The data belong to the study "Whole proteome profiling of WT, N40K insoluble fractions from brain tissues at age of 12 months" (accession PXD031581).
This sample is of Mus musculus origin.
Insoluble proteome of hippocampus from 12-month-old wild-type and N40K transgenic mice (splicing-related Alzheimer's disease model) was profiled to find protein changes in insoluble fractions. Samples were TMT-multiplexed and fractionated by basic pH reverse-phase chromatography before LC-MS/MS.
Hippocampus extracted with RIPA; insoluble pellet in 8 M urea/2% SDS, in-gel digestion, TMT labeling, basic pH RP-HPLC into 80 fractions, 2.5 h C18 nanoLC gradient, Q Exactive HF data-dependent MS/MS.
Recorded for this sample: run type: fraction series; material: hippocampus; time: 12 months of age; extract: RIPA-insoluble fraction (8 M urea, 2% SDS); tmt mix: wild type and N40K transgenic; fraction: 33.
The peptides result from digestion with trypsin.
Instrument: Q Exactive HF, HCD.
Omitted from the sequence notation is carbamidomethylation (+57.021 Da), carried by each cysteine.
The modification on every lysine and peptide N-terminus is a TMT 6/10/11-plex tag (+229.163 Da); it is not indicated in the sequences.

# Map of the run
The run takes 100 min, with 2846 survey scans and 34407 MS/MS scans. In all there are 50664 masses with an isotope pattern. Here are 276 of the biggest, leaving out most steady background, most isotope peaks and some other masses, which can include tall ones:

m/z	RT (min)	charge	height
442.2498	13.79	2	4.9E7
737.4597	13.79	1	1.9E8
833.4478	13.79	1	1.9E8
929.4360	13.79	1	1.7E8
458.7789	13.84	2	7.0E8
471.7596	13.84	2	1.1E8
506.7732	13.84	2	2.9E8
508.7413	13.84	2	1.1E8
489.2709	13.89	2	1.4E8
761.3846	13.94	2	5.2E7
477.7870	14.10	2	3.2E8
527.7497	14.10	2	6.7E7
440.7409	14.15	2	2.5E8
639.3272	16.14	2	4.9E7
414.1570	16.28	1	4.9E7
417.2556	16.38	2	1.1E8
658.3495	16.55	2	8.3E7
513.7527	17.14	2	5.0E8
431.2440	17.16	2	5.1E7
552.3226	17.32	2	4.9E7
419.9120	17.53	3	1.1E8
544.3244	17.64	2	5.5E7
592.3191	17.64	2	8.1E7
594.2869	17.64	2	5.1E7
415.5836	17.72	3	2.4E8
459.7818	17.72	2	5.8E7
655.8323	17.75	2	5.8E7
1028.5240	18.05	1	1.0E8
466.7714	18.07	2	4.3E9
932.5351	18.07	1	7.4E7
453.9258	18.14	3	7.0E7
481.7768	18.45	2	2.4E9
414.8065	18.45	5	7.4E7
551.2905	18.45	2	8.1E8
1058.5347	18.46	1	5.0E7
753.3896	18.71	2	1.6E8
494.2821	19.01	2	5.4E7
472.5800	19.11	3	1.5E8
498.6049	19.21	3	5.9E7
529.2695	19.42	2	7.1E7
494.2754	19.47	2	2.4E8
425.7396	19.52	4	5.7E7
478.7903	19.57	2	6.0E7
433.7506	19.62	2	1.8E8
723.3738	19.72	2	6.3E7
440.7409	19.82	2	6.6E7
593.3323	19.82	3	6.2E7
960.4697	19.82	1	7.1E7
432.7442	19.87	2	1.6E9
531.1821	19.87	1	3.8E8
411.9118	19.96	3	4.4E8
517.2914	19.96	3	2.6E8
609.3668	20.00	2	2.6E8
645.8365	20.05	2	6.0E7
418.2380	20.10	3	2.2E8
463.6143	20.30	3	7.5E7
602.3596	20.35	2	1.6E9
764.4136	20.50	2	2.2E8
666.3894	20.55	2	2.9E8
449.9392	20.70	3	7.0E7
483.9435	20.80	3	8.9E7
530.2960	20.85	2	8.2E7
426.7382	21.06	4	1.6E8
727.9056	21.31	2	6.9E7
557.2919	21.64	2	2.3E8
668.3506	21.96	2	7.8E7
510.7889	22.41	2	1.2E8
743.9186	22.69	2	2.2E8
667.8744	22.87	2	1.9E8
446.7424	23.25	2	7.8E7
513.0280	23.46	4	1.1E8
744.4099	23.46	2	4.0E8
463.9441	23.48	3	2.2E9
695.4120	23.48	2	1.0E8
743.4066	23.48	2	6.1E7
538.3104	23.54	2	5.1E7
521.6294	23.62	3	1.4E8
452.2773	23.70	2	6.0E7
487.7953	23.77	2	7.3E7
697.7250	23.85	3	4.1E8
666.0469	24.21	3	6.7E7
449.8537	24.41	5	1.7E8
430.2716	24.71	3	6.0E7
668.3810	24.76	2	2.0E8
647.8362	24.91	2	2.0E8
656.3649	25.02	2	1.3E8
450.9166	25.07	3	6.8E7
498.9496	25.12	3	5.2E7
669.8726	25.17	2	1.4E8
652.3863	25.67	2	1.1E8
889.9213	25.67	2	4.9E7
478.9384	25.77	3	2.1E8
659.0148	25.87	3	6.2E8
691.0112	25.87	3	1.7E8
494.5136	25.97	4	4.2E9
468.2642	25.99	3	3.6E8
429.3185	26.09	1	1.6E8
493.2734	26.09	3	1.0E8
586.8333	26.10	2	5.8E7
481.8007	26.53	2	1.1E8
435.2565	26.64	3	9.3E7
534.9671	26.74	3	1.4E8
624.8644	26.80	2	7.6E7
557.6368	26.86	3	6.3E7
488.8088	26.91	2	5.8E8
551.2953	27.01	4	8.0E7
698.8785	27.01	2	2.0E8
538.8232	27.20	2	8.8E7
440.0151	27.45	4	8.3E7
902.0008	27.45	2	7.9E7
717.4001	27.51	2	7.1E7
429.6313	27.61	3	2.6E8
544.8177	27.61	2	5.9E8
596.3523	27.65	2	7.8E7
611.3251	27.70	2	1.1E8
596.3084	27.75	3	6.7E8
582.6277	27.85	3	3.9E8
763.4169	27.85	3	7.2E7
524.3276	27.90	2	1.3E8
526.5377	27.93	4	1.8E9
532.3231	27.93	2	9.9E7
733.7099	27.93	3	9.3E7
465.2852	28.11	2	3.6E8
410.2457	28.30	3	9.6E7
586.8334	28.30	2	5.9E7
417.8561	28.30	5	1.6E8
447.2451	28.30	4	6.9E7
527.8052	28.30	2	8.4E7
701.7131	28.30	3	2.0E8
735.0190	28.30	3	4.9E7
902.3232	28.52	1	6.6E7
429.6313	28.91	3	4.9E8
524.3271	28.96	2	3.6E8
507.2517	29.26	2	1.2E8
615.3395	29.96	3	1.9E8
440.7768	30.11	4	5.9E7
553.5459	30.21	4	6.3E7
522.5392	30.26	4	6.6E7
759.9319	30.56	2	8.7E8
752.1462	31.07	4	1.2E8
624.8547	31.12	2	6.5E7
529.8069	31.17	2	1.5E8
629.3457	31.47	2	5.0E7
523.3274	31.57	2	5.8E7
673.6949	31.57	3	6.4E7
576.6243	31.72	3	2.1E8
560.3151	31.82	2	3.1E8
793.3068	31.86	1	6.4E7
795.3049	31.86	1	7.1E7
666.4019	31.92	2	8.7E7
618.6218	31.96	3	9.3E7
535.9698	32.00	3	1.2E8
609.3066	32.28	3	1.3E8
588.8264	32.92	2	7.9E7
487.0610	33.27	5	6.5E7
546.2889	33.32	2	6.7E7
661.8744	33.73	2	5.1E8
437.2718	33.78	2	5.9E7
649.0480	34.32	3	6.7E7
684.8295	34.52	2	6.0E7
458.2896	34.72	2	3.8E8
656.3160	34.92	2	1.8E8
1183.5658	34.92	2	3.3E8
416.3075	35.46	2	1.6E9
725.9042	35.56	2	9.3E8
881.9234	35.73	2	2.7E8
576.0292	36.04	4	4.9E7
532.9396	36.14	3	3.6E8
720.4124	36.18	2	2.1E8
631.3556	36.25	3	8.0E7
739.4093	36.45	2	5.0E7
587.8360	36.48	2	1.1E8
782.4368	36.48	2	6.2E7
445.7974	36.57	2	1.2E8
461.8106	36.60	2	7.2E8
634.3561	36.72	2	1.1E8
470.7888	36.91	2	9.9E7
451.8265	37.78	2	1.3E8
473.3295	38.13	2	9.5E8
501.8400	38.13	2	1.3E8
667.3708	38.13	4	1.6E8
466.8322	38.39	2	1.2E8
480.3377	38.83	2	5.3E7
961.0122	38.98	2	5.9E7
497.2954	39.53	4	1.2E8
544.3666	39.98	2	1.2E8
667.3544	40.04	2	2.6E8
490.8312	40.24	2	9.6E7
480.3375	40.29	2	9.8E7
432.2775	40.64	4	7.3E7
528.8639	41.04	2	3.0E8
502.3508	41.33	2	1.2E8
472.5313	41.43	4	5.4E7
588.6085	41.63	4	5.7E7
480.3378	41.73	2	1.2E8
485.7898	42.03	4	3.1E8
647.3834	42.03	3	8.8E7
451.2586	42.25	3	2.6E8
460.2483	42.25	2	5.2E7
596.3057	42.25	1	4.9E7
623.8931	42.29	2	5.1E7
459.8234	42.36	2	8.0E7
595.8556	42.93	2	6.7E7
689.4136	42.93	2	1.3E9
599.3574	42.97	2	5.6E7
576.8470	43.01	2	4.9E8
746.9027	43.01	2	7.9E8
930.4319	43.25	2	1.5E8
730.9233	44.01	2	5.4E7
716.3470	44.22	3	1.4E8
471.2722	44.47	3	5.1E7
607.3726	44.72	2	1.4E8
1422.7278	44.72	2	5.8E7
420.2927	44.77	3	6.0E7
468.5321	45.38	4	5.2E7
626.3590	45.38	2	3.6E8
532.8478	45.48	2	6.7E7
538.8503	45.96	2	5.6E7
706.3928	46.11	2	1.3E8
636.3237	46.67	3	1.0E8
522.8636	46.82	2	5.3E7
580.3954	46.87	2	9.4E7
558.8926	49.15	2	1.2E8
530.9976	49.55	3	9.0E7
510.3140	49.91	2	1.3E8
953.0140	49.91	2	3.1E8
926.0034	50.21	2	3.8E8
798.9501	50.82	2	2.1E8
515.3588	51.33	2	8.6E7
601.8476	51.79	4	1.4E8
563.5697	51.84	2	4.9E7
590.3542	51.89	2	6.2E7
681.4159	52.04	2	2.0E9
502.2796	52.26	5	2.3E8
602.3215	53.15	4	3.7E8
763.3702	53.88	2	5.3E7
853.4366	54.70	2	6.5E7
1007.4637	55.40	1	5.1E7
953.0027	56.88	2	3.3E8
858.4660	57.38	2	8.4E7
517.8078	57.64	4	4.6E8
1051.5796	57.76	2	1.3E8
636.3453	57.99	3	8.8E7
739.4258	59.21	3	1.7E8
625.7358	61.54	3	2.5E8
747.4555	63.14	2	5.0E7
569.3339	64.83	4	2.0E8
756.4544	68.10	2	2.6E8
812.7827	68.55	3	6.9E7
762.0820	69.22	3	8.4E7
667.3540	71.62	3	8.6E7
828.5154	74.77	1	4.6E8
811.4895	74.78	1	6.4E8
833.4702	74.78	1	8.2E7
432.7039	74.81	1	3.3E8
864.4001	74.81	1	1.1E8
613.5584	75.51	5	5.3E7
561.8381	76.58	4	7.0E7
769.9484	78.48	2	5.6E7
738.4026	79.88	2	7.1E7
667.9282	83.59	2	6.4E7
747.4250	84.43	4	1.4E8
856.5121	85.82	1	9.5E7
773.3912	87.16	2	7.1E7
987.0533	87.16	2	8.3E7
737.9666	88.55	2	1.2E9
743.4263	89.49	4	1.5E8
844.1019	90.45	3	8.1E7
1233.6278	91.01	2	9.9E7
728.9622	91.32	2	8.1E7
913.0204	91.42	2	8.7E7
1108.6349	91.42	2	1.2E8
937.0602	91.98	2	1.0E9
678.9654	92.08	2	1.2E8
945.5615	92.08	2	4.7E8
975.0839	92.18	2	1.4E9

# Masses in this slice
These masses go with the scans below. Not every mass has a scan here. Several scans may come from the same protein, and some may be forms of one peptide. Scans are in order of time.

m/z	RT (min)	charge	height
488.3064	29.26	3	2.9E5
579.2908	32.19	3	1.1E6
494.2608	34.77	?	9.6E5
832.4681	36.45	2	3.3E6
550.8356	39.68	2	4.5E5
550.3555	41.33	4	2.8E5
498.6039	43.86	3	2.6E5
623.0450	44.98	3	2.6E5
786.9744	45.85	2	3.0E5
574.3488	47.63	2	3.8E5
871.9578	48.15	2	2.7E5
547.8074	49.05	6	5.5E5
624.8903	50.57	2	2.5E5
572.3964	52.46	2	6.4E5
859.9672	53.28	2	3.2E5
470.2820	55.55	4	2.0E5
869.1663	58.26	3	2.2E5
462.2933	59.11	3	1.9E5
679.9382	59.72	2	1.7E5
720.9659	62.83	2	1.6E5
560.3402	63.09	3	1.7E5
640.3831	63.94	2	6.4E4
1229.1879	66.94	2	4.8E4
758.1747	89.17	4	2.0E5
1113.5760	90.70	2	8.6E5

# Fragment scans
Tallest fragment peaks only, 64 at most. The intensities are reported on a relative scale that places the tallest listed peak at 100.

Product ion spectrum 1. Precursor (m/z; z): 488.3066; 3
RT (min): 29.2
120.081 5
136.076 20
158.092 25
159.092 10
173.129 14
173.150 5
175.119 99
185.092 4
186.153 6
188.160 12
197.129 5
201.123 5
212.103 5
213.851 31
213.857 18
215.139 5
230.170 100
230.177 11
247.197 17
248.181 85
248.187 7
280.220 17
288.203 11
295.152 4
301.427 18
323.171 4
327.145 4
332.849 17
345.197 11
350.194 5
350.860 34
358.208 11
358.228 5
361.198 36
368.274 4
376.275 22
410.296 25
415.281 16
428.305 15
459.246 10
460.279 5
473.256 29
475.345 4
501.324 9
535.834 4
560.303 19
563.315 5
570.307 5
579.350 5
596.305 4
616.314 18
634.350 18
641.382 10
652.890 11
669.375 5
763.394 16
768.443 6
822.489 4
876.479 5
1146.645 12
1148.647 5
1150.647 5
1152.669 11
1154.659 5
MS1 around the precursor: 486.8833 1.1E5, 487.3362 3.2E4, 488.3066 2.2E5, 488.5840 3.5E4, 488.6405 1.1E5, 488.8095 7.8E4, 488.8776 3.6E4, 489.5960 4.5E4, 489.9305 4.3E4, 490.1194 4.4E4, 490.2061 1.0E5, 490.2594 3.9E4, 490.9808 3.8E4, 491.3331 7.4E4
Ions assigned: y1-NH3 at 158.092, y1 at 175.119, tag ion at 230.170, y2 at 288.203, y3-NH3 at 358.208, b3^2+ at 415.281, b5^2+ at 501.324, b6-H2O^2+ at 535.834, y5 at 563.315, b7-H2O^2+ at 579.350, y6 at 634.350, y7 at 763.394, y8 at 876.479
First choice: KIEATSSLR [very strong]
Source protein: Titin (Ttn, A2ASS6)

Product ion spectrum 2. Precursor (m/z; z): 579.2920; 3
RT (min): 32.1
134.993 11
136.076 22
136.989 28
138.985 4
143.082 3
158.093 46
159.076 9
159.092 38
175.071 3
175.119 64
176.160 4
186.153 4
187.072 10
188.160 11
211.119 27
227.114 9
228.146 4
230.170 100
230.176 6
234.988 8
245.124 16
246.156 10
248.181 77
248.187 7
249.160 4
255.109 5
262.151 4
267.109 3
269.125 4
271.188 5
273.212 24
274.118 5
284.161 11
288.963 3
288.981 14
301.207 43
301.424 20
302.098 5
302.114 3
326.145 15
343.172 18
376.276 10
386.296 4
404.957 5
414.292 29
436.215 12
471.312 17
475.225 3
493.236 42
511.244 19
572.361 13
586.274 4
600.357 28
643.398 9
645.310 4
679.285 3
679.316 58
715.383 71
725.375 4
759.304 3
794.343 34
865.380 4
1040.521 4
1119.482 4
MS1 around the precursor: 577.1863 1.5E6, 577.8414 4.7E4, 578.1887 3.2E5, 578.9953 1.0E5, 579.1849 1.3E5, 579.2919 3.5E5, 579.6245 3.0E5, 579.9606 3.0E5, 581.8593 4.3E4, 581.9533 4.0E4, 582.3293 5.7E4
Ions assigned: y1-NH3 at 158.093, internal-GE-CO at 159.076, Imm-W at 159.092, internal-SS at 175.071, y1 at 175.119, internal-GE at 187.072, internal-AR at 228.146, tag ion at 230.170, y2-NH3 at 245.124, y2 at 262.151, a1 at 273.212, internal-DW-CO at 274.118, b1 at 301.207, internal-GED at 302.098, internal-DW at 302.114, internal-DAR at 343.172, a2 at 386.296, b2 at 414.292, y4 at 436.215, b3 at 471.312, y5-H2O at 475.225, y5 at 493.236, y9^2+ at 511.244, a4 at 572.361, b4 at 600.357, y6 at 679.316, b5 at 715.383, y7 at 794.343, b8-NH3 at 1040.521, y10-NH3 at 1119.482
First choice: ALGEDARDWGSSSR [very strong]
Source protein: non-specific serine/threonine protein kinase (Lmtk3, A0A3B2WCD2)

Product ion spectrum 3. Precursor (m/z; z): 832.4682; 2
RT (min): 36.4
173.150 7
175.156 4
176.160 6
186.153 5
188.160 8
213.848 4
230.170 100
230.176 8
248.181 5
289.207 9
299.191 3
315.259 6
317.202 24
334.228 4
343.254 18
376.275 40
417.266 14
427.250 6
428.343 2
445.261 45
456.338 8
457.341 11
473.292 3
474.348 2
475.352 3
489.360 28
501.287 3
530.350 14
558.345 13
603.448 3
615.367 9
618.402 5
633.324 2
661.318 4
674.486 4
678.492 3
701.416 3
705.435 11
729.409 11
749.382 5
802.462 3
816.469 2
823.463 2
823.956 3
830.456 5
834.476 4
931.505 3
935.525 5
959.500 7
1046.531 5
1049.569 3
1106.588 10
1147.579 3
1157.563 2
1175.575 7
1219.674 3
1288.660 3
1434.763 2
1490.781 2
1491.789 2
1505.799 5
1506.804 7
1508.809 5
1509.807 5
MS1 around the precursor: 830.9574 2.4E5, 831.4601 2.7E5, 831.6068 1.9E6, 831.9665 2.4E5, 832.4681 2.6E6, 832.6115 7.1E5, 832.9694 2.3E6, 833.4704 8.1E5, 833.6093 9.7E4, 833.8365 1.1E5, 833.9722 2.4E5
Ions assigned: tag ion at 230.170, a1 at 289.207, b1 at 317.202, y1 at 376.275, a2 at 417.266, b2-H2O at 427.250, b2 at 445.261, y2 at 489.360, a3 at 530.350, b3 at 558.345, b4 at 615.367, y3 at 618.402, a5 at 701.416, y4 at 705.435, b5 at 729.409, a6 at 802.462, y5-H2O at 816.469, precursor-H2O^2+ at 823.463, precursor-NH3^2+ at 823.956, b6 at 830.456, y5 at 834.476, a7 at 931.505, y6 at 935.525, b7 at 959.500, b8 at 1046.531, y7 at 1049.569, y8 at 1106.588, a9 at 1147.579, b9-H2O at 1157.563, b9 at 1175.575, y9 at 1219.674, b10 at 1288.660
First choice: SQIGNTESELK [very strong]
Source protein: Ganglioside-induced differentiation-associated protein 1 (Gdap1, O88741)

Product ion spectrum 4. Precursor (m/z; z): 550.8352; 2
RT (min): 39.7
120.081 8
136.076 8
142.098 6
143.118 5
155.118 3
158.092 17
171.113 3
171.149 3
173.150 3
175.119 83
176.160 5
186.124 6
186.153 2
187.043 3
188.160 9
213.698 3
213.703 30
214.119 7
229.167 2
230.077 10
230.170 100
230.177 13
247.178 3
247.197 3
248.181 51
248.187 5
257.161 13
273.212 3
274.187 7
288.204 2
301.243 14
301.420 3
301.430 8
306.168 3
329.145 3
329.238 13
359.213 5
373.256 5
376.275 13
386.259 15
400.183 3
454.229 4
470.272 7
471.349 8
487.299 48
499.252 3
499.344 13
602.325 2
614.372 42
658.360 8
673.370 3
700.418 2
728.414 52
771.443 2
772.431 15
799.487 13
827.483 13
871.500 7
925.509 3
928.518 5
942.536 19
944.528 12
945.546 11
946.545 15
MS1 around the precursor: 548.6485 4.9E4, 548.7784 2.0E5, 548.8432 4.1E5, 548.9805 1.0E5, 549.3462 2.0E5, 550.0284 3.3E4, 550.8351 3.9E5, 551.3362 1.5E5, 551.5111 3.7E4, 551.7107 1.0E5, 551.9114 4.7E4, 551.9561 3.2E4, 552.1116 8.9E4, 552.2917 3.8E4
Ions assigned: internal-GI-CO at 143.118, y1-NH3 at 158.092, internal-GI at 171.113, y1 at 175.119, internal-NV-CO at 186.124, internal-NV at 214.119, internal-DN at 230.077, tag ion at 230.170, y2-NH3 at 257.161, y2 at 274.187, a1 at 301.243, internal-DNV at 329.145, b1 at 329.238, y3 at 373.256, b2 at 386.259, internal-GIDN at 400.183, y4-NH3 at 470.272, a3 at 471.349, y4 at 487.299, b3 at 499.344, y5 at 602.325, b4 at 614.372, a5 at 700.418, b5 at 728.414, y7 at 772.431, a6 at 799.487, b6 at 827.483
First choice: VGIDNVVR [very strong]
Source protein: Titin (Ttn, A2ASS6)

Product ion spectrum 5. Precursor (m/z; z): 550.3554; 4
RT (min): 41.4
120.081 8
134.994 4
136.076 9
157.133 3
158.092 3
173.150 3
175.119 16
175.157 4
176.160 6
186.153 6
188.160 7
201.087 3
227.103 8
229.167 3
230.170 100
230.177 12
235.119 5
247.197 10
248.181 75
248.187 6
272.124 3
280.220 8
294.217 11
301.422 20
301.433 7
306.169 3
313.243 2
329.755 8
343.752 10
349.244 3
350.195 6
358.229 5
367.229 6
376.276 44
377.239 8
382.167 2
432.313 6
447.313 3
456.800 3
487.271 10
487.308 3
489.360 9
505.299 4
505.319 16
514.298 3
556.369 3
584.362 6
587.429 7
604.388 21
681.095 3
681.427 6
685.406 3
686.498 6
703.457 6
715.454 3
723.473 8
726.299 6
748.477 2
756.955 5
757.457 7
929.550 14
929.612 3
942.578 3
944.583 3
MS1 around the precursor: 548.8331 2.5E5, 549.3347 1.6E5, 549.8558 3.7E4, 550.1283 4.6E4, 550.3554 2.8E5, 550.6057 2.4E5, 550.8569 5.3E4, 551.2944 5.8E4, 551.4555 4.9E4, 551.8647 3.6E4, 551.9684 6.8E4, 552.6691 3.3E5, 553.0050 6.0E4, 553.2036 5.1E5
Ions assigned: tag ion at 230.170, b1^2+ at 294.217, b2^2+ at 343.752, y1 at 376.276, b4^2+ at 456.800, y2-H2O at 487.308, y2 at 505.319, internal-PEK at 584.362, b1 at 587.429, y3 at 604.388, b2 at 686.498, y4 at 703.457, b7^2+ at 748.477, y9^2+ at 756.955, y9^2+ isotope at 757.457, y6 at 929.550
First choice: KVPEKPEVVEK [very strong]
Source protein: Titin (Ttn, A2ASS6)

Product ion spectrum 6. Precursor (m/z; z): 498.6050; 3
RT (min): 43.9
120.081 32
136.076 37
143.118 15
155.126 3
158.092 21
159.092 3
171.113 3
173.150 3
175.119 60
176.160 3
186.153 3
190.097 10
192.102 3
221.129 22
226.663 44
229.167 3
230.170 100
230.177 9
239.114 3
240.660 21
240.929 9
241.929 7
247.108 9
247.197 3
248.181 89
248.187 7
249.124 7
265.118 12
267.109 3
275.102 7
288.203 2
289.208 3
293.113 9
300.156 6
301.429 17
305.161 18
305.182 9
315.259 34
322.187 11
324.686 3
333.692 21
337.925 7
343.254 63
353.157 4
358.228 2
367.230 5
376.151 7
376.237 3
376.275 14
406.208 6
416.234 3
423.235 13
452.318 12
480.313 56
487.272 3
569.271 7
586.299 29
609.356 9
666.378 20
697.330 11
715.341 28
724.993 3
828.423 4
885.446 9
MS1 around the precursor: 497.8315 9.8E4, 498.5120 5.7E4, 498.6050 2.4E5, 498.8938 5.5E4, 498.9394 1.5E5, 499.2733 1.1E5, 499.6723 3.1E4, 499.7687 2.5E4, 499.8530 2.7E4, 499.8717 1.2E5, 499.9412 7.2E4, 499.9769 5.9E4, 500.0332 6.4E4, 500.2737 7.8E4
Ions assigned: Imm-F at 120.081, Imm-Y at 136.076, internal-GI-CO at 143.118, y1-NH3 at 158.092, internal-GI at 171.113, y1 at 175.119, internal-TF-CO at 221.129, tag ion at 230.170, internal-HE-CO at 239.114, b2^2+ at 240.660, internal-YT-H2O at 247.108, internal-TF at 249.124, internal-YT at 265.118, internal-HE at 267.109, internal-EY-H2O at 275.102, internal-EY at 293.113, internal-EGI at 300.156, y2-NH3 at 305.161, b3^2+ at 305.182, a1 at 315.259, y2 at 322.187, b4-H2O^2+ at 324.686, b4^2+ at 333.692, b1 at 343.254, y3-NH3 at 406.208, y3 at 423.235, a2 at 452.318, b2 at 480.313, y4-NH3 at 569.271, y4 at 586.299, b3 at 609.356, b4 at 666.378, y5-H2O at 697.330, y5 at 715.341, y6 at 828.423, y7 at 885.446
First choice: LHEGIEYTFR [very strong]
Source protein: Titin (Ttn, A2ASS6)

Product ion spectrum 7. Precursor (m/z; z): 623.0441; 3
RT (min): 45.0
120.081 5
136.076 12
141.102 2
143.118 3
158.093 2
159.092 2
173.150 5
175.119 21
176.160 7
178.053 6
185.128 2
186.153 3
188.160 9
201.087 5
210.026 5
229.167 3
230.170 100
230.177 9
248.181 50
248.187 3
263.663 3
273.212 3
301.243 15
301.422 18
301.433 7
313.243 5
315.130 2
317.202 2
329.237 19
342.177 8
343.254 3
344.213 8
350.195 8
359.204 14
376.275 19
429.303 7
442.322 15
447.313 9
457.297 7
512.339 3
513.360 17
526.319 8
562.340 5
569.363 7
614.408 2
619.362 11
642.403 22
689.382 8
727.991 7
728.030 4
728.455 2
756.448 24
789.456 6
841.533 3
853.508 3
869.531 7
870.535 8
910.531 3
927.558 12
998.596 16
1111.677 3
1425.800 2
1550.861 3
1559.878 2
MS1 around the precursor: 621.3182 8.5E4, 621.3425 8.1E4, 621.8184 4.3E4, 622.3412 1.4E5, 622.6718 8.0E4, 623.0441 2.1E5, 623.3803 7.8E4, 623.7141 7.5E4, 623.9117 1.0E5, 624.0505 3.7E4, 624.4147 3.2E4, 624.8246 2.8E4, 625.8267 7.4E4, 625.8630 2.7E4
Ions assigned: y1-NH3 at 158.093, y1 at 175.119, tag ion at 230.170, a1 at 301.243, internal-AEN at 315.130, b1 at 329.237, y3-NH3 at 342.177, y3 at 359.204, b2 at 442.322, internal-PGK at 512.339, b3 at 513.360, internal-GPGK at 569.363, a4 at 614.408, b4 at 642.403, a5 at 728.455, b5 at 756.448, a6 at 841.533, y6-NH3 at 853.508, b6 at 869.531, y6 at 870.535, y7-NH3 at 910.531, y7 at 927.558, y8 at 998.596, y9 at 1111.677, y12 at 1425.800
First choice: VLAENLAGPGKPSR [very strong]
Source protein: Titin (Ttn, A2ASS6)

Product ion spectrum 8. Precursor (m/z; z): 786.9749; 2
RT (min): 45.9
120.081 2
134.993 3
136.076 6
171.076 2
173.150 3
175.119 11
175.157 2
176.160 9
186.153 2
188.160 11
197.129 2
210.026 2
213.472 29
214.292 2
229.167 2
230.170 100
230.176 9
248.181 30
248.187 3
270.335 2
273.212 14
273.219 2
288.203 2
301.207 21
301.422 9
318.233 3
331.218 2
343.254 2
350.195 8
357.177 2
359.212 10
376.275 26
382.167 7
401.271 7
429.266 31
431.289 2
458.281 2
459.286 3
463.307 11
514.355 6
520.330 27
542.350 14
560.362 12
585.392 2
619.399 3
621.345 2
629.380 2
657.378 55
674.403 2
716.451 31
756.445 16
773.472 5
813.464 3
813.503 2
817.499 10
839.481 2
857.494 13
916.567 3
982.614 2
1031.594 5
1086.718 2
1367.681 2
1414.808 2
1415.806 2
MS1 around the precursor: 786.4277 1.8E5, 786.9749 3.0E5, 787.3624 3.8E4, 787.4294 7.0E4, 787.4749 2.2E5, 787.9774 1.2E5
Ions assigned: internal-PV at 197.129, tag ion at 230.170, a1 at 273.212, b1 at 301.207, internal-QID at 357.177, y1 at 376.275, a2 at 401.271, b2 at 429.266, y2 at 463.307, a3 at 514.355, y3 at 520.330, b3 at 542.350, y4 at 619.399, a4 at 629.380, b4 at 657.378, y5 at 716.451, b5 at 756.445, y6 at 817.499, b6-H2O at 839.481, b6 at 857.494, y7 at 916.567, y8 at 1031.594
First choice: AQIDVTPVGSK [very strong]
Source protein: Titin (Ttn, A2ASS6)

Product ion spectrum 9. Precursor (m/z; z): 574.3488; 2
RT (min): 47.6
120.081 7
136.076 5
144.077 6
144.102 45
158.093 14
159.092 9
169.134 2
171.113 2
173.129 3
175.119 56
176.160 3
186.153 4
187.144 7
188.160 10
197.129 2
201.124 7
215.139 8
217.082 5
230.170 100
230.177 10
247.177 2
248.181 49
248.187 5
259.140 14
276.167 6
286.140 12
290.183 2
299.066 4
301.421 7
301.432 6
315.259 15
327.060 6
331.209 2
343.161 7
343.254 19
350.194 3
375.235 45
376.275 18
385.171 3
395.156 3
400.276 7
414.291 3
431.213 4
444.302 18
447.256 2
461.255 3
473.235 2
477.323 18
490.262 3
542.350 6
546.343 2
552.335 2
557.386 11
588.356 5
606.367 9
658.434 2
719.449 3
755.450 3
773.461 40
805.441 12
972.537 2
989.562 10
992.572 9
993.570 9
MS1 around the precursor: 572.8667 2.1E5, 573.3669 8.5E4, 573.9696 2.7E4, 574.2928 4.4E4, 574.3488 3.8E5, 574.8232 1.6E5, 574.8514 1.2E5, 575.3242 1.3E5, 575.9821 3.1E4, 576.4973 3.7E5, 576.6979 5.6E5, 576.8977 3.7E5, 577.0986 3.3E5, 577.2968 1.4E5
Ions assigned: y1-NH3 at 158.093, y1 at 175.119, tag ion at 230.170, y2-NH3 at 259.140, y2 at 276.167, a1 at 315.259, b1 at 343.254, y3 at 375.235, internal-TLTD at 431.213, b2 at 444.302, y4-NH3 at 473.235, y4 at 490.262, b3 at 557.386, b4 at 658.434, b5-H2O at 755.450, b5 at 773.461, y7 at 805.441
First choice: ITLTDVTR [very strong]
Source protein: Titin (Ttn, A2ASS6)

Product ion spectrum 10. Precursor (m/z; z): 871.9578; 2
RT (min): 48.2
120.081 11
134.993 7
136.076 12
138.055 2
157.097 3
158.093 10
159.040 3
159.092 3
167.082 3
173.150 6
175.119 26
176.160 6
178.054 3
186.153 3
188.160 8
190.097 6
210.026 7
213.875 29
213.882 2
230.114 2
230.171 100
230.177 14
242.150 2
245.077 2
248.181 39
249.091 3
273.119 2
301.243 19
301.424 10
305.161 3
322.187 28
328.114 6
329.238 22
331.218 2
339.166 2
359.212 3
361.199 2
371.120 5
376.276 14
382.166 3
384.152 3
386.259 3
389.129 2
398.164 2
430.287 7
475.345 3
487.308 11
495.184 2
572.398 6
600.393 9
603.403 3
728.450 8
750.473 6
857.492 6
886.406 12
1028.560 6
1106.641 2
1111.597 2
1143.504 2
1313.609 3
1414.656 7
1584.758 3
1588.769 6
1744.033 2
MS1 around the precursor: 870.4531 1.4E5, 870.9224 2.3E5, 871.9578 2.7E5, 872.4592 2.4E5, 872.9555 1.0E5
Ions assigned: Imm-F at 120.081, Imm-Y at 136.076, y1-NH3 at 158.093, y1 at 175.119, tag ion at 230.171, internal-GNT at 273.119, a1 at 301.243, y2-NH3 at 305.161, y2 at 322.187, b1 at 329.238, b2 at 430.287, b3 at 487.308, a4 at 572.398, b4 at 600.393, b5 at 728.450, b6 at 857.492, y7 at 886.406, b8 at 1028.560, b9-H2O at 1111.597, y9 at 1143.504, y11 at 1313.609, y12 at 1414.656
First choice: VTGLQEGNTYEFR [strong]
Source protein: Titin (Ttn, A2ASS6)

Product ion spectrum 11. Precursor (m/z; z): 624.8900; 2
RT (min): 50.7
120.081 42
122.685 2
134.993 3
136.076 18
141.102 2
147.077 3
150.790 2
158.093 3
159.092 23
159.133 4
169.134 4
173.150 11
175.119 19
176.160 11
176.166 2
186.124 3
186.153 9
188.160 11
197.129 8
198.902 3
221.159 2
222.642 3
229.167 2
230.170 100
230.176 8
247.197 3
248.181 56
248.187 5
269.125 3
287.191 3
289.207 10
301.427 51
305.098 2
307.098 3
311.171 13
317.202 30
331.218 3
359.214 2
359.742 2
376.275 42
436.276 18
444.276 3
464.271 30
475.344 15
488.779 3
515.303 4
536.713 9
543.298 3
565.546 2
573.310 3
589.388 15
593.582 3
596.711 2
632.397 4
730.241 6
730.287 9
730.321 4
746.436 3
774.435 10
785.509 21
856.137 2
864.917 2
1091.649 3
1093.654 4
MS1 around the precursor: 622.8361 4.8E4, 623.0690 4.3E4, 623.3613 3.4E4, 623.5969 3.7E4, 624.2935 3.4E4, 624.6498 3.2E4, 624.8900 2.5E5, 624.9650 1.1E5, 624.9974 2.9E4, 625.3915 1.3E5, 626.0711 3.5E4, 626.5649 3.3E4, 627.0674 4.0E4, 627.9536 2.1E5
Ions assigned: Imm-F at 120.081, tag ion at 230.170, a1 at 289.207, internal-PVN at 311.171, b1 at 317.202, y1 at 376.275, a2 at 436.276, b2 at 464.271, y2 at 475.344, y3 at 589.388, a5 at 746.436, b5 at 774.435, y5 at 785.509
First choice: SFPVNVK [weak]
Source protein: Titin (Ttn, A2ASS6), if the peptide is right

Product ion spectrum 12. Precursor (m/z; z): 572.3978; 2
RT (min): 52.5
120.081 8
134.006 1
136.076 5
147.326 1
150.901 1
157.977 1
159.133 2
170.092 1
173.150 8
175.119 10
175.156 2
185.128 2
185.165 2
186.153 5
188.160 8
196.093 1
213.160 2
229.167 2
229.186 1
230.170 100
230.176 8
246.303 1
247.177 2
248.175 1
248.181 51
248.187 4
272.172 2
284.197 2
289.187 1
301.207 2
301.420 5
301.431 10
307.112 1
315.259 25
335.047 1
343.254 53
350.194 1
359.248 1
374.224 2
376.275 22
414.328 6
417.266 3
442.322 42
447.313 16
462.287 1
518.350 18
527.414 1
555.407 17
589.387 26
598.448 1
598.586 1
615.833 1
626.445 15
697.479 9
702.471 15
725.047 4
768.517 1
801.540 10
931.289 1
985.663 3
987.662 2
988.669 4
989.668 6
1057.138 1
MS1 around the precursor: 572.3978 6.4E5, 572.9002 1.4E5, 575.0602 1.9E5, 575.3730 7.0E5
Ions assigned: internal-IA at 185.128, internal-VI-CO at 185.165, internal-VI at 213.160, tag ion at 230.170, internal-VIA at 284.197, a1 at 315.259, b1 at 343.254, y1-NH3 at 359.248, y1 at 376.275, a2 at 414.328, b2 at 442.322, y2 at 447.313, y3 at 518.350, a3 at 527.414, b3 at 555.407, y4 at 589.387, a4 at 598.448, b4 at 626.445, b5 at 697.479, y5 at 702.471, b6 at 768.517, y6 at 801.540
First choice: LVIAAAK [strong]; or IVIAAAK [very weak]
The sequence fits with Ile and with Leu.
Source protein: Titin (Ttn, A2ASS6) (or a close relative)

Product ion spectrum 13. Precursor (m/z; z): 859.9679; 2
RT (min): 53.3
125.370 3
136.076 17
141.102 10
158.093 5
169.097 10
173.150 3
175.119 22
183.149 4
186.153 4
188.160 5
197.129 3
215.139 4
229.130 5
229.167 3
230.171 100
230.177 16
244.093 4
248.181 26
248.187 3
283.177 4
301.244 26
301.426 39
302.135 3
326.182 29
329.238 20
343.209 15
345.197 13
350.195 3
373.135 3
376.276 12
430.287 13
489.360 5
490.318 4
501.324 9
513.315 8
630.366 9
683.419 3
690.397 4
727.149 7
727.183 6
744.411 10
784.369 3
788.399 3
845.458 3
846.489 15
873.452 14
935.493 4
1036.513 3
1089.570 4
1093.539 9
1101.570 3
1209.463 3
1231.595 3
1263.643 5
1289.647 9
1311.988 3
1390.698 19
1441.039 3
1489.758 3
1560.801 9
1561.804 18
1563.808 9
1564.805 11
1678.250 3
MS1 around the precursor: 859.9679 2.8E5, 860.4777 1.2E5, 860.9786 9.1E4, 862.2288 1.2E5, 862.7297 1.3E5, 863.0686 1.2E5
Ions assigned: Imm-Y at 136.076, internal-PA-CO at 141.102, y1-NH3 at 158.093, internal-PA at 169.097, y1 at 175.119, y2-NH3 at 229.130, tag ion at 230.171, internal-EN at 244.093, a1 at 301.244, internal-TAE at 302.135, y3-NH3 at 326.182, b1 at 329.238, y3 at 343.209, internal-ENE at 373.135, b2 at 430.287, b3 at 501.324, y5 at 513.315, b4 at 630.366, y7 at 683.419, b5 at 744.411, a6 at 845.458, y8 at 846.489, b6 at 873.452, b7 at 1036.513, y10 at 1089.570, b8 at 1093.539, b10 at 1263.643, y12 at 1289.647, y13 at 1390.698
First choice: VTAENEYGIGLPAR [very strong]
Source protein: Titin (Ttn, A2ASS6)

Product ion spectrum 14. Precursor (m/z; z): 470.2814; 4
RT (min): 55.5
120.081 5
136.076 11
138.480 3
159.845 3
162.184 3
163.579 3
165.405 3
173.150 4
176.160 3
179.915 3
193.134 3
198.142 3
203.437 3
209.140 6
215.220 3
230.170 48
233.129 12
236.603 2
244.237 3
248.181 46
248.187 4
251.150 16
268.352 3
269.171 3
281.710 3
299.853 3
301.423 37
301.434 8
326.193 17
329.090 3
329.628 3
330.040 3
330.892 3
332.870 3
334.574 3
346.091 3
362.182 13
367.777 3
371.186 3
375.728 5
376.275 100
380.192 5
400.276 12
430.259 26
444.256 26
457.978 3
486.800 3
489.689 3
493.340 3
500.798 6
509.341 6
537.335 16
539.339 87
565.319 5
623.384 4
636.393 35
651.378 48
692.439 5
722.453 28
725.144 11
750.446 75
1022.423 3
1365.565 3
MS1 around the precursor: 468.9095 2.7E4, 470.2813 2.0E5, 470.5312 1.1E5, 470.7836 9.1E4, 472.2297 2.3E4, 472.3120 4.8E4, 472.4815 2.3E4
Ions assigned: Imm-Y at 136.076, tag ion at 230.170, internal-HL at 251.150, b3^2+ at 269.171, b4^2+ at 326.193, internal-HLE-H2O at 362.182, b5^2+ at 375.728, y1 at 376.275, internal-HLE at 380.192, b2 at 400.276, b6^2+ at 444.256, b7^2+ at 500.798, a3 at 509.341, b3 at 537.335, y2 at 539.339, b8^2+ at 565.319, a4 at 623.384, y3 at 636.393, b4 at 651.378, a5 at 722.453, b5 at 750.446
First choice: IGHNVHLELPYK [very strong]
Source protein: Titin (Ttn, A2ASS6)

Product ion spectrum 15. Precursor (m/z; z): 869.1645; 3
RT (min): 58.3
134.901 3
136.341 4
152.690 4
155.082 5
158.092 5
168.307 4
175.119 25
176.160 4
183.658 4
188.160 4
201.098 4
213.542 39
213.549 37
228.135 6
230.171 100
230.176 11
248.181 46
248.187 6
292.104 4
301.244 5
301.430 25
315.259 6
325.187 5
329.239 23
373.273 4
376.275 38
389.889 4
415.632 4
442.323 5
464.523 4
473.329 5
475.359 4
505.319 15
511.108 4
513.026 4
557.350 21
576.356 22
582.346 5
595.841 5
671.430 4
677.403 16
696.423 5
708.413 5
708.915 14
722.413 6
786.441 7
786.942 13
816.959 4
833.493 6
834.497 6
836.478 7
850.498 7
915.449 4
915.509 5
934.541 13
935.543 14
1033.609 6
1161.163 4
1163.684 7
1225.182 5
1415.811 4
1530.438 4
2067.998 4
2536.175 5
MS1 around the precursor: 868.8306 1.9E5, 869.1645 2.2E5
Ions assigned: tag ion at 230.171, a1 at 301.244, internal-PVQ at 325.187, b1 at 329.239, y1 at 376.275, b2 at 442.323, y2 at 505.319, b3 at 557.350, y3 at 576.356, b9^2+ at 595.841, y4 at 677.403, b4-NH3 at 696.423, b12^2+ at 722.413, b13^2+ at 786.441, b13^2+ isotope at 786.942, y6 at 833.493, y6 isotope at 834.497, b6-NH3 at 850.498, y7 at 934.541, y7 isotope at 935.543, y8 at 1033.609
First choice: VLDRPGPPEGPVQVTGVTAEK with an M+1 precursor [weak]; or VLDRPGPPEGPVQ[+0.9840]VTGVTAEK [weak]
Either deamidation, or the instrument picked a heavier isotope.
Source protein: Titin (Ttn, A2ASS6)

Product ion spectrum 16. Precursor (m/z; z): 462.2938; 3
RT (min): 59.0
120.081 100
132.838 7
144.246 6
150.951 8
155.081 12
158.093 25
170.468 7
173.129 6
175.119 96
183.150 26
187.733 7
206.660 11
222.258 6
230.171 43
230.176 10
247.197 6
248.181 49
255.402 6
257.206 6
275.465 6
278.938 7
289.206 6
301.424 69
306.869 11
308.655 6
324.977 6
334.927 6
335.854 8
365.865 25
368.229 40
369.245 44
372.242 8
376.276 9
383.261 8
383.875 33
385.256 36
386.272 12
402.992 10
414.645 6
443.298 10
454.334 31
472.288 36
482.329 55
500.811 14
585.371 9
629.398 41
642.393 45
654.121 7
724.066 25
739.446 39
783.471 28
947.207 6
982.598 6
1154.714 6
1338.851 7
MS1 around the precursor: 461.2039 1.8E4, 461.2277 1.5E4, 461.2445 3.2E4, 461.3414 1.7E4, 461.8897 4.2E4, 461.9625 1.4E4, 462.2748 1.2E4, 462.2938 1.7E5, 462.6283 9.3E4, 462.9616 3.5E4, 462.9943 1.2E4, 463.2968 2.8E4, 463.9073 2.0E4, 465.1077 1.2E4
Ions assigned: Imm-F at 120.081, internal-PG at 155.081, y1-NH3 at 158.093, y1 at 175.119, tag ion at 230.171, y3-NH3 at 368.229, b4^2+ at 372.242, y3 at 385.256, b1 at 386.272, y4 at 472.288, b2-NH3 at 482.329, b7^2+ at 500.811, y5 at 585.371, b3-NH3 at 629.398, y6 at 642.393, y7 at 739.446, b5-NH3 at 783.471, b7-H2O at 982.598
First choice: RIFPGLSPLR [very strong]
Source protein: F-actin-uncapping protein LRRC16A (Carmil1, Q6EDY6)

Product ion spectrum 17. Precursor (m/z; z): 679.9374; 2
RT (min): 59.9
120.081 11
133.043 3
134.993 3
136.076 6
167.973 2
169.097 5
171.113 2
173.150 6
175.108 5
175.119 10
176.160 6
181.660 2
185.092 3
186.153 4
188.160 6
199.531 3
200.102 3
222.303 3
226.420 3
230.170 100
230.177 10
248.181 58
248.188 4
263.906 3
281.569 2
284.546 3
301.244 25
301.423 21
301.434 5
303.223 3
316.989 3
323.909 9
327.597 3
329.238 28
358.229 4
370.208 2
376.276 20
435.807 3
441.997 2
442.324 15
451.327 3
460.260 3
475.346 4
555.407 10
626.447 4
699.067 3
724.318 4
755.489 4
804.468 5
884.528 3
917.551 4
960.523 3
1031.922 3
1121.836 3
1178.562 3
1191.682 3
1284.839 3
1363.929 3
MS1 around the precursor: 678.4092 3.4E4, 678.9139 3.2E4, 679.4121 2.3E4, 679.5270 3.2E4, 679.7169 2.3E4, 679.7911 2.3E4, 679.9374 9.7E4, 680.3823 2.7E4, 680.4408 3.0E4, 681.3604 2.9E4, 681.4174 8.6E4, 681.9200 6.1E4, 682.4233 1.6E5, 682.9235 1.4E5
Ions assigned: tag ion at 230.170, a1 at 301.244, b1 at 329.238, y1 at 376.276, b2 at 442.324, y2 at 475.346, b3 at 555.407, b4 at 626.447, b5 at 755.489, y5 at 804.468, b6 at 884.528, y6 at 917.551
First choice: VLIAEEVK [very strong]
Source protein: Titin (Ttn, A2ASS6)

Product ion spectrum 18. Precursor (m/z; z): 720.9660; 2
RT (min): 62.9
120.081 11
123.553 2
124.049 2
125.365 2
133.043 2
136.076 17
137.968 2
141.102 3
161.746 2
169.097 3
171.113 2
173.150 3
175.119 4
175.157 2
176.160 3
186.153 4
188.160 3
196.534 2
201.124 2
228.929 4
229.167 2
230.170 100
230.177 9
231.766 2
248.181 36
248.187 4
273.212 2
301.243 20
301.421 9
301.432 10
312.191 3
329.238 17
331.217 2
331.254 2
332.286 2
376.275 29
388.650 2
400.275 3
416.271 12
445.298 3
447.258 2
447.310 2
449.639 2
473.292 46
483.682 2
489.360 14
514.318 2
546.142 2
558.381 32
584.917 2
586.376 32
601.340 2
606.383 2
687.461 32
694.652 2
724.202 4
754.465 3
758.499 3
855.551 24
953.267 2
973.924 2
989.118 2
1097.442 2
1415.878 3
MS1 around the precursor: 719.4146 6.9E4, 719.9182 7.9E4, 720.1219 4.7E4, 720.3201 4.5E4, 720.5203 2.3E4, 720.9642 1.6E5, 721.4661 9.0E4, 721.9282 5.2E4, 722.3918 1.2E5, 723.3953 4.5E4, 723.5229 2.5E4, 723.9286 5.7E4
Ions assigned: internal-PA-CO at 141.102, internal-PA at 169.097, internal-GI at 171.113, tag ion at 230.170, a1 at 301.243, internal-PTL at 312.191, b1 at 329.238, y1 at 376.275, b2 at 416.271, a3 at 445.298, b3 at 473.292, y2 at 489.360, a4 at 558.381, b4 at 586.376, y4 at 687.461, b6 at 754.465, y5 at 758.499, y6 at 855.551
First choice: VSGIPAPTLK [very strong]
Source protein: Titin (Ttn, A2ASS6)

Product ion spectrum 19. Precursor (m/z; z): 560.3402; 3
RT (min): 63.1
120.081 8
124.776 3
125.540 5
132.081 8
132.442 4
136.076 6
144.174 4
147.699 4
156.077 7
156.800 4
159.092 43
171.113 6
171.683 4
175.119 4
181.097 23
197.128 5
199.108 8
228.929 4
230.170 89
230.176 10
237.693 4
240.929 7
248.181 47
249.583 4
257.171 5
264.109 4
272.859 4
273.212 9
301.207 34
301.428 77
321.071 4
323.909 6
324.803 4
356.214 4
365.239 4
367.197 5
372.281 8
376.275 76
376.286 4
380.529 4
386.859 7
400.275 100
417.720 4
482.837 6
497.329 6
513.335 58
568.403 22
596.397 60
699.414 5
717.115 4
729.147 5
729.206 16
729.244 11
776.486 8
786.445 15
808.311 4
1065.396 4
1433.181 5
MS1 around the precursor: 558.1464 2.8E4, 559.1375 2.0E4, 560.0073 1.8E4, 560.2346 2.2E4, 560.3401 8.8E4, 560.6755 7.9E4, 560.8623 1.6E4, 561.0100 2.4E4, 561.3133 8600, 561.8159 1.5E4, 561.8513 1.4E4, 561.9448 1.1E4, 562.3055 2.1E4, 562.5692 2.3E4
Ions assigned: Imm-W at 159.092, internal-PT-CO at 171.113, internal-PT-H2O at 181.097, internal-VP at 197.128, internal-PT at 199.108, tag ion at 230.170, y2^2+ at 257.171, a1 at 273.212, b1 at 301.207, a2 at 372.281, y1 at 376.275, b2 at 400.275, b3 at 497.329, y2 at 513.335, a4 at 568.403, b4 at 596.397, y3 at 699.414, b6-H2O at 776.486, y4 at 786.445
First choice: AVPVPTVSWHK [strong]
Source protein: Titin (Ttn, A2ASS6)

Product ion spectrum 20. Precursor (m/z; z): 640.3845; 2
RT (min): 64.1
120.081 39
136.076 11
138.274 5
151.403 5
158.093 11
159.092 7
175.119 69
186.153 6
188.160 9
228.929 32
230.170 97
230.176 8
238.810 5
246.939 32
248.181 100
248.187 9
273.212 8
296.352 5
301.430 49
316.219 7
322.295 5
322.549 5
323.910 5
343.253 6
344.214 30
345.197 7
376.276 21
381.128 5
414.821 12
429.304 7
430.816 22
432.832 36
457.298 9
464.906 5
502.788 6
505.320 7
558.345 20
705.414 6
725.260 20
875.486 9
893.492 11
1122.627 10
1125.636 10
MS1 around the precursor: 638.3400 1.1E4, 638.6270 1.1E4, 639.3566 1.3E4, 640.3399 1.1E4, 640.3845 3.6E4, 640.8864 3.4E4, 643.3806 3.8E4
Ions assigned: Imm-F at 120.081, y1-NH3 at 158.093, y1 at 175.119, tag ion at 230.170, a1 at 316.219, b1 at 344.214, a2 at 429.304, b2 at 457.298, b3 at 558.345, b4 at 705.414, b6-H2O at 875.486, b6 at 893.492
First choice: NITFTSVIR [strong]
Source protein: Titin (Ttn, A2ASS6)

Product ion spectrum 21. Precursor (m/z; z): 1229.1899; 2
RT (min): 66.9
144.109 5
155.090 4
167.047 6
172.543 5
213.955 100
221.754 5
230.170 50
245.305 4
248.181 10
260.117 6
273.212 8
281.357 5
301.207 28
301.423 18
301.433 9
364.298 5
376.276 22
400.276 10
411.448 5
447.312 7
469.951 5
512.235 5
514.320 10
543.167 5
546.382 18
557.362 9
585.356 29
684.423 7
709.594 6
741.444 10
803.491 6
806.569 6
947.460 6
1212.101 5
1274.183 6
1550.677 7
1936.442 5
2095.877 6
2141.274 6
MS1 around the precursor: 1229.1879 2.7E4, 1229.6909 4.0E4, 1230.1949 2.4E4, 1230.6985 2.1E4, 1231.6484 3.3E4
Ions assigned: tag ion at 230.170, a1 at 273.212, b1 at 301.207, y1 at 376.276, b2 at 400.276, y2 at 447.312, b3 at 514.320, y3 at 546.382, a4 at 557.362, b4 at 585.356, b5 at 684.423, b6 at 741.444
First choice: AVNAVGVSEPSEISENVVAK [strong]
Source protein: Titin (Ttn, A2ASS6)

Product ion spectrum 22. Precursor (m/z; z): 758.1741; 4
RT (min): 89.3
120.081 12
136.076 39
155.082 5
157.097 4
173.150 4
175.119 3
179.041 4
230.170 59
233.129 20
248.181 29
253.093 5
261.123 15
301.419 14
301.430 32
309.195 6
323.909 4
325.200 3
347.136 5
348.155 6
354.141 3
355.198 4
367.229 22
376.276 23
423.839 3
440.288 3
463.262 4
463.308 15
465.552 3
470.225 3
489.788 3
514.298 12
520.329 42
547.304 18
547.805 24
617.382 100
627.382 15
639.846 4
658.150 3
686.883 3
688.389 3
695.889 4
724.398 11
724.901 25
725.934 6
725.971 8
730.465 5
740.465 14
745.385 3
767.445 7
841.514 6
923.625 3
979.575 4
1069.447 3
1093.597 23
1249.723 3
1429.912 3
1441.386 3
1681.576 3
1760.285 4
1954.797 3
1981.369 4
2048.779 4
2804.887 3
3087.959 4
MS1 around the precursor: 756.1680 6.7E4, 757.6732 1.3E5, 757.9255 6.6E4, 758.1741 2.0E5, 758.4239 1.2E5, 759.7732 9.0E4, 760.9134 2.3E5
Ions assigned: Imm-F at 120.081, Imm-Y at 136.076, internal-PG at 155.082, tag ion at 230.170, internal-PY-CO at 233.129, internal-HD at 253.093, internal-PY at 261.123, y4^2+ at 309.195, internal-SPY at 348.155, internal-THD at 354.141, internal-PSLG at 355.198, b1 at 367.229, y1 at 376.276, y2 at 463.308, b6^2+ at 489.788, b2 at 514.298, y3 at 520.329, b7^2+ at 547.304, b7^2+ isotope at 547.805, y4 at 617.382, b3 at 627.382, b10-H2O^2+ at 686.883, b10^2+ at 695.889, b11^2+ at 724.398, b11^2+ isotope at 724.901, y5 at 730.465, b4 at 740.465, b5 at 841.514, b7 at 1093.597
First choice: HFILTHDPSLGIYNSPYIIPGSK with an M+2 precursor [moderate]; or HFILTHDPSLGIYN[+0.9840]SPYIIPGSK with an M+1 precursor [very weak]
Either deamidation, or the instrument picked a heavier isotope.
Source protein: D-amino-acid oxidase (Dao, P18894)

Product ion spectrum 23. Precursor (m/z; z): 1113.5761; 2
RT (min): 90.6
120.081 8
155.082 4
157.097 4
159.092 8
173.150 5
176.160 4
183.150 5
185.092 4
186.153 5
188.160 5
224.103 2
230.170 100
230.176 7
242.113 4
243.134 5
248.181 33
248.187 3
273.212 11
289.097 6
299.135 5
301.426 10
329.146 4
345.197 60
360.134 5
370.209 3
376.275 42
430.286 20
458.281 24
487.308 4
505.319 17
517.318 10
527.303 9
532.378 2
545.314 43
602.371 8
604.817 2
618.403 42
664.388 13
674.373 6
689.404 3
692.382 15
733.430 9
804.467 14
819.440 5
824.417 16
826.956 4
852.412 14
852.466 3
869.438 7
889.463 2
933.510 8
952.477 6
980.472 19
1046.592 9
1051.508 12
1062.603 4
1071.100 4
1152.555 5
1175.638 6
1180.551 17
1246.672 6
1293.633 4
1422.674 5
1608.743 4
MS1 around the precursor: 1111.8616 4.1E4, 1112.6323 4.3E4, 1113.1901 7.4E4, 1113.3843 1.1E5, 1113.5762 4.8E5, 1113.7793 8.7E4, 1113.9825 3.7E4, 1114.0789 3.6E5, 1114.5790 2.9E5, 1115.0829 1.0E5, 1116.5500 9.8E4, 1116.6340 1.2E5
Ions assigned: Imm-F at 120.081, tag ion at 230.170, internal-EL at 243.134, internal-CQ at 289.097, internal-QAE at 329.146, b1 at 345.197, internal-CQA at 360.134, y1 at 376.275, a2 at 430.286, b2 at 458.281, y2-H2O at 487.308, y2 at 505.319, a3 at 517.318, b3-H2O at 527.303, b3 at 545.314, y3 at 618.403, a4 at 664.388, b4-H2O at 674.373, b4 at 692.382, y4 at 733.430, y5 at 804.467, a5 at 824.417, b5 at 852.412, y6 at 933.510, a6 at 952.477, b6 at 980.472, y7 at 1046.592, b7 at 1051.508, a8 at 1152.555, y8 at 1175.638, b8 at 1180.551, y9 at 1246.672, b9 at 1293.633, b10 at 1422.674, b12 at 1608.743
First choice: DLSFCQAELEADLEK [very strong]
Source protein: Sorbin and SH3 domain containing 1 (Sorbs1, A0A5F8MPJ2)

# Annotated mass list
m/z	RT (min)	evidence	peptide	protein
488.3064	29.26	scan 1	KIEATSSLR	Ttn
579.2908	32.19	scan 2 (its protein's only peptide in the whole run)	ALGEDARDWGSSSR	Lmtk3 (rests on one peptide)
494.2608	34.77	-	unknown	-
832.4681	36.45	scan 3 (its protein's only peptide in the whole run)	SQIGNTESELK	Gdap1 (rests on one peptide)
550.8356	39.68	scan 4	VGIDNVVR	Ttn
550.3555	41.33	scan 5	KVPEKPEVVEK	Ttn
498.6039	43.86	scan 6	LHEGIEYTFR	Ttn
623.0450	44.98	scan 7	VLAENLAGPGKPSR	Ttn
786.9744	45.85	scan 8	AQIDVTPVGSK	Ttn
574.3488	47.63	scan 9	ITLTDVTR	Ttn
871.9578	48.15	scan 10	VTGLQEGNTYEFR	Ttn
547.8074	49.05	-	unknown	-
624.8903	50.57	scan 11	SFPVNVK (uncertain)	Ttn, if the peptide is right
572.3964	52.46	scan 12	LVIAAAK	Ttn (or a close relative)
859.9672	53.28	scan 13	VTAENEYGIGLPAR	Ttn
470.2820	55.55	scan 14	IGHNVHLELPYK	Ttn
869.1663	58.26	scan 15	VLDRPGPPEGPVQVTGVTAEK with an M+1 precursor (uncertain)	Ttn
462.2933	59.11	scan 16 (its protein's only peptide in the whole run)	RIFPGLSPLR	Carmil1 (rests on one peptide)
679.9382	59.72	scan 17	VLIAEEVK	Ttn
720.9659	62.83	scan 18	VSGIPAPTLK	Ttn
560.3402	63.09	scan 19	AVPVPTVSWHK	Ttn
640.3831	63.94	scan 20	NITFTSVIR	Ttn
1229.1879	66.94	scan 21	AVNAVGVSEPSEISENVVAK	Ttn
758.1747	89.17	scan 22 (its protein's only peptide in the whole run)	HFILTHDPSLGIYNSPYIIPGSK with an M+2 precursor (uncertain)	Dao (rests on one peptide)
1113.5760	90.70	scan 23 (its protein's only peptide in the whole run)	DLSFCQAELEADLEK	Sorbs1 (rests on one peptide)

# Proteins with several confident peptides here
- Scans 1, 4, 5, 6, 7, 8, 9, 10, 12, 13, 14, 15, 17, 18, 19, 20 and 21: 17 peptides of Titin (Ttn, A2ASS6). These scans cover residues 2682-2688, 5379-5387, 6797-6805, 12698-12708, 15746-15759, 16151-16170, 16201-16211, 19052-19062, 20432-20439, 21929-21938, 22422-22434, 23844-23851, 24896-24909, 25504-25524, 29366-29377, 33606-33615 and 34791-34798 of its 35213 residues. 1 of the peptides could also come from a close relative. Scan 11 may belong here too.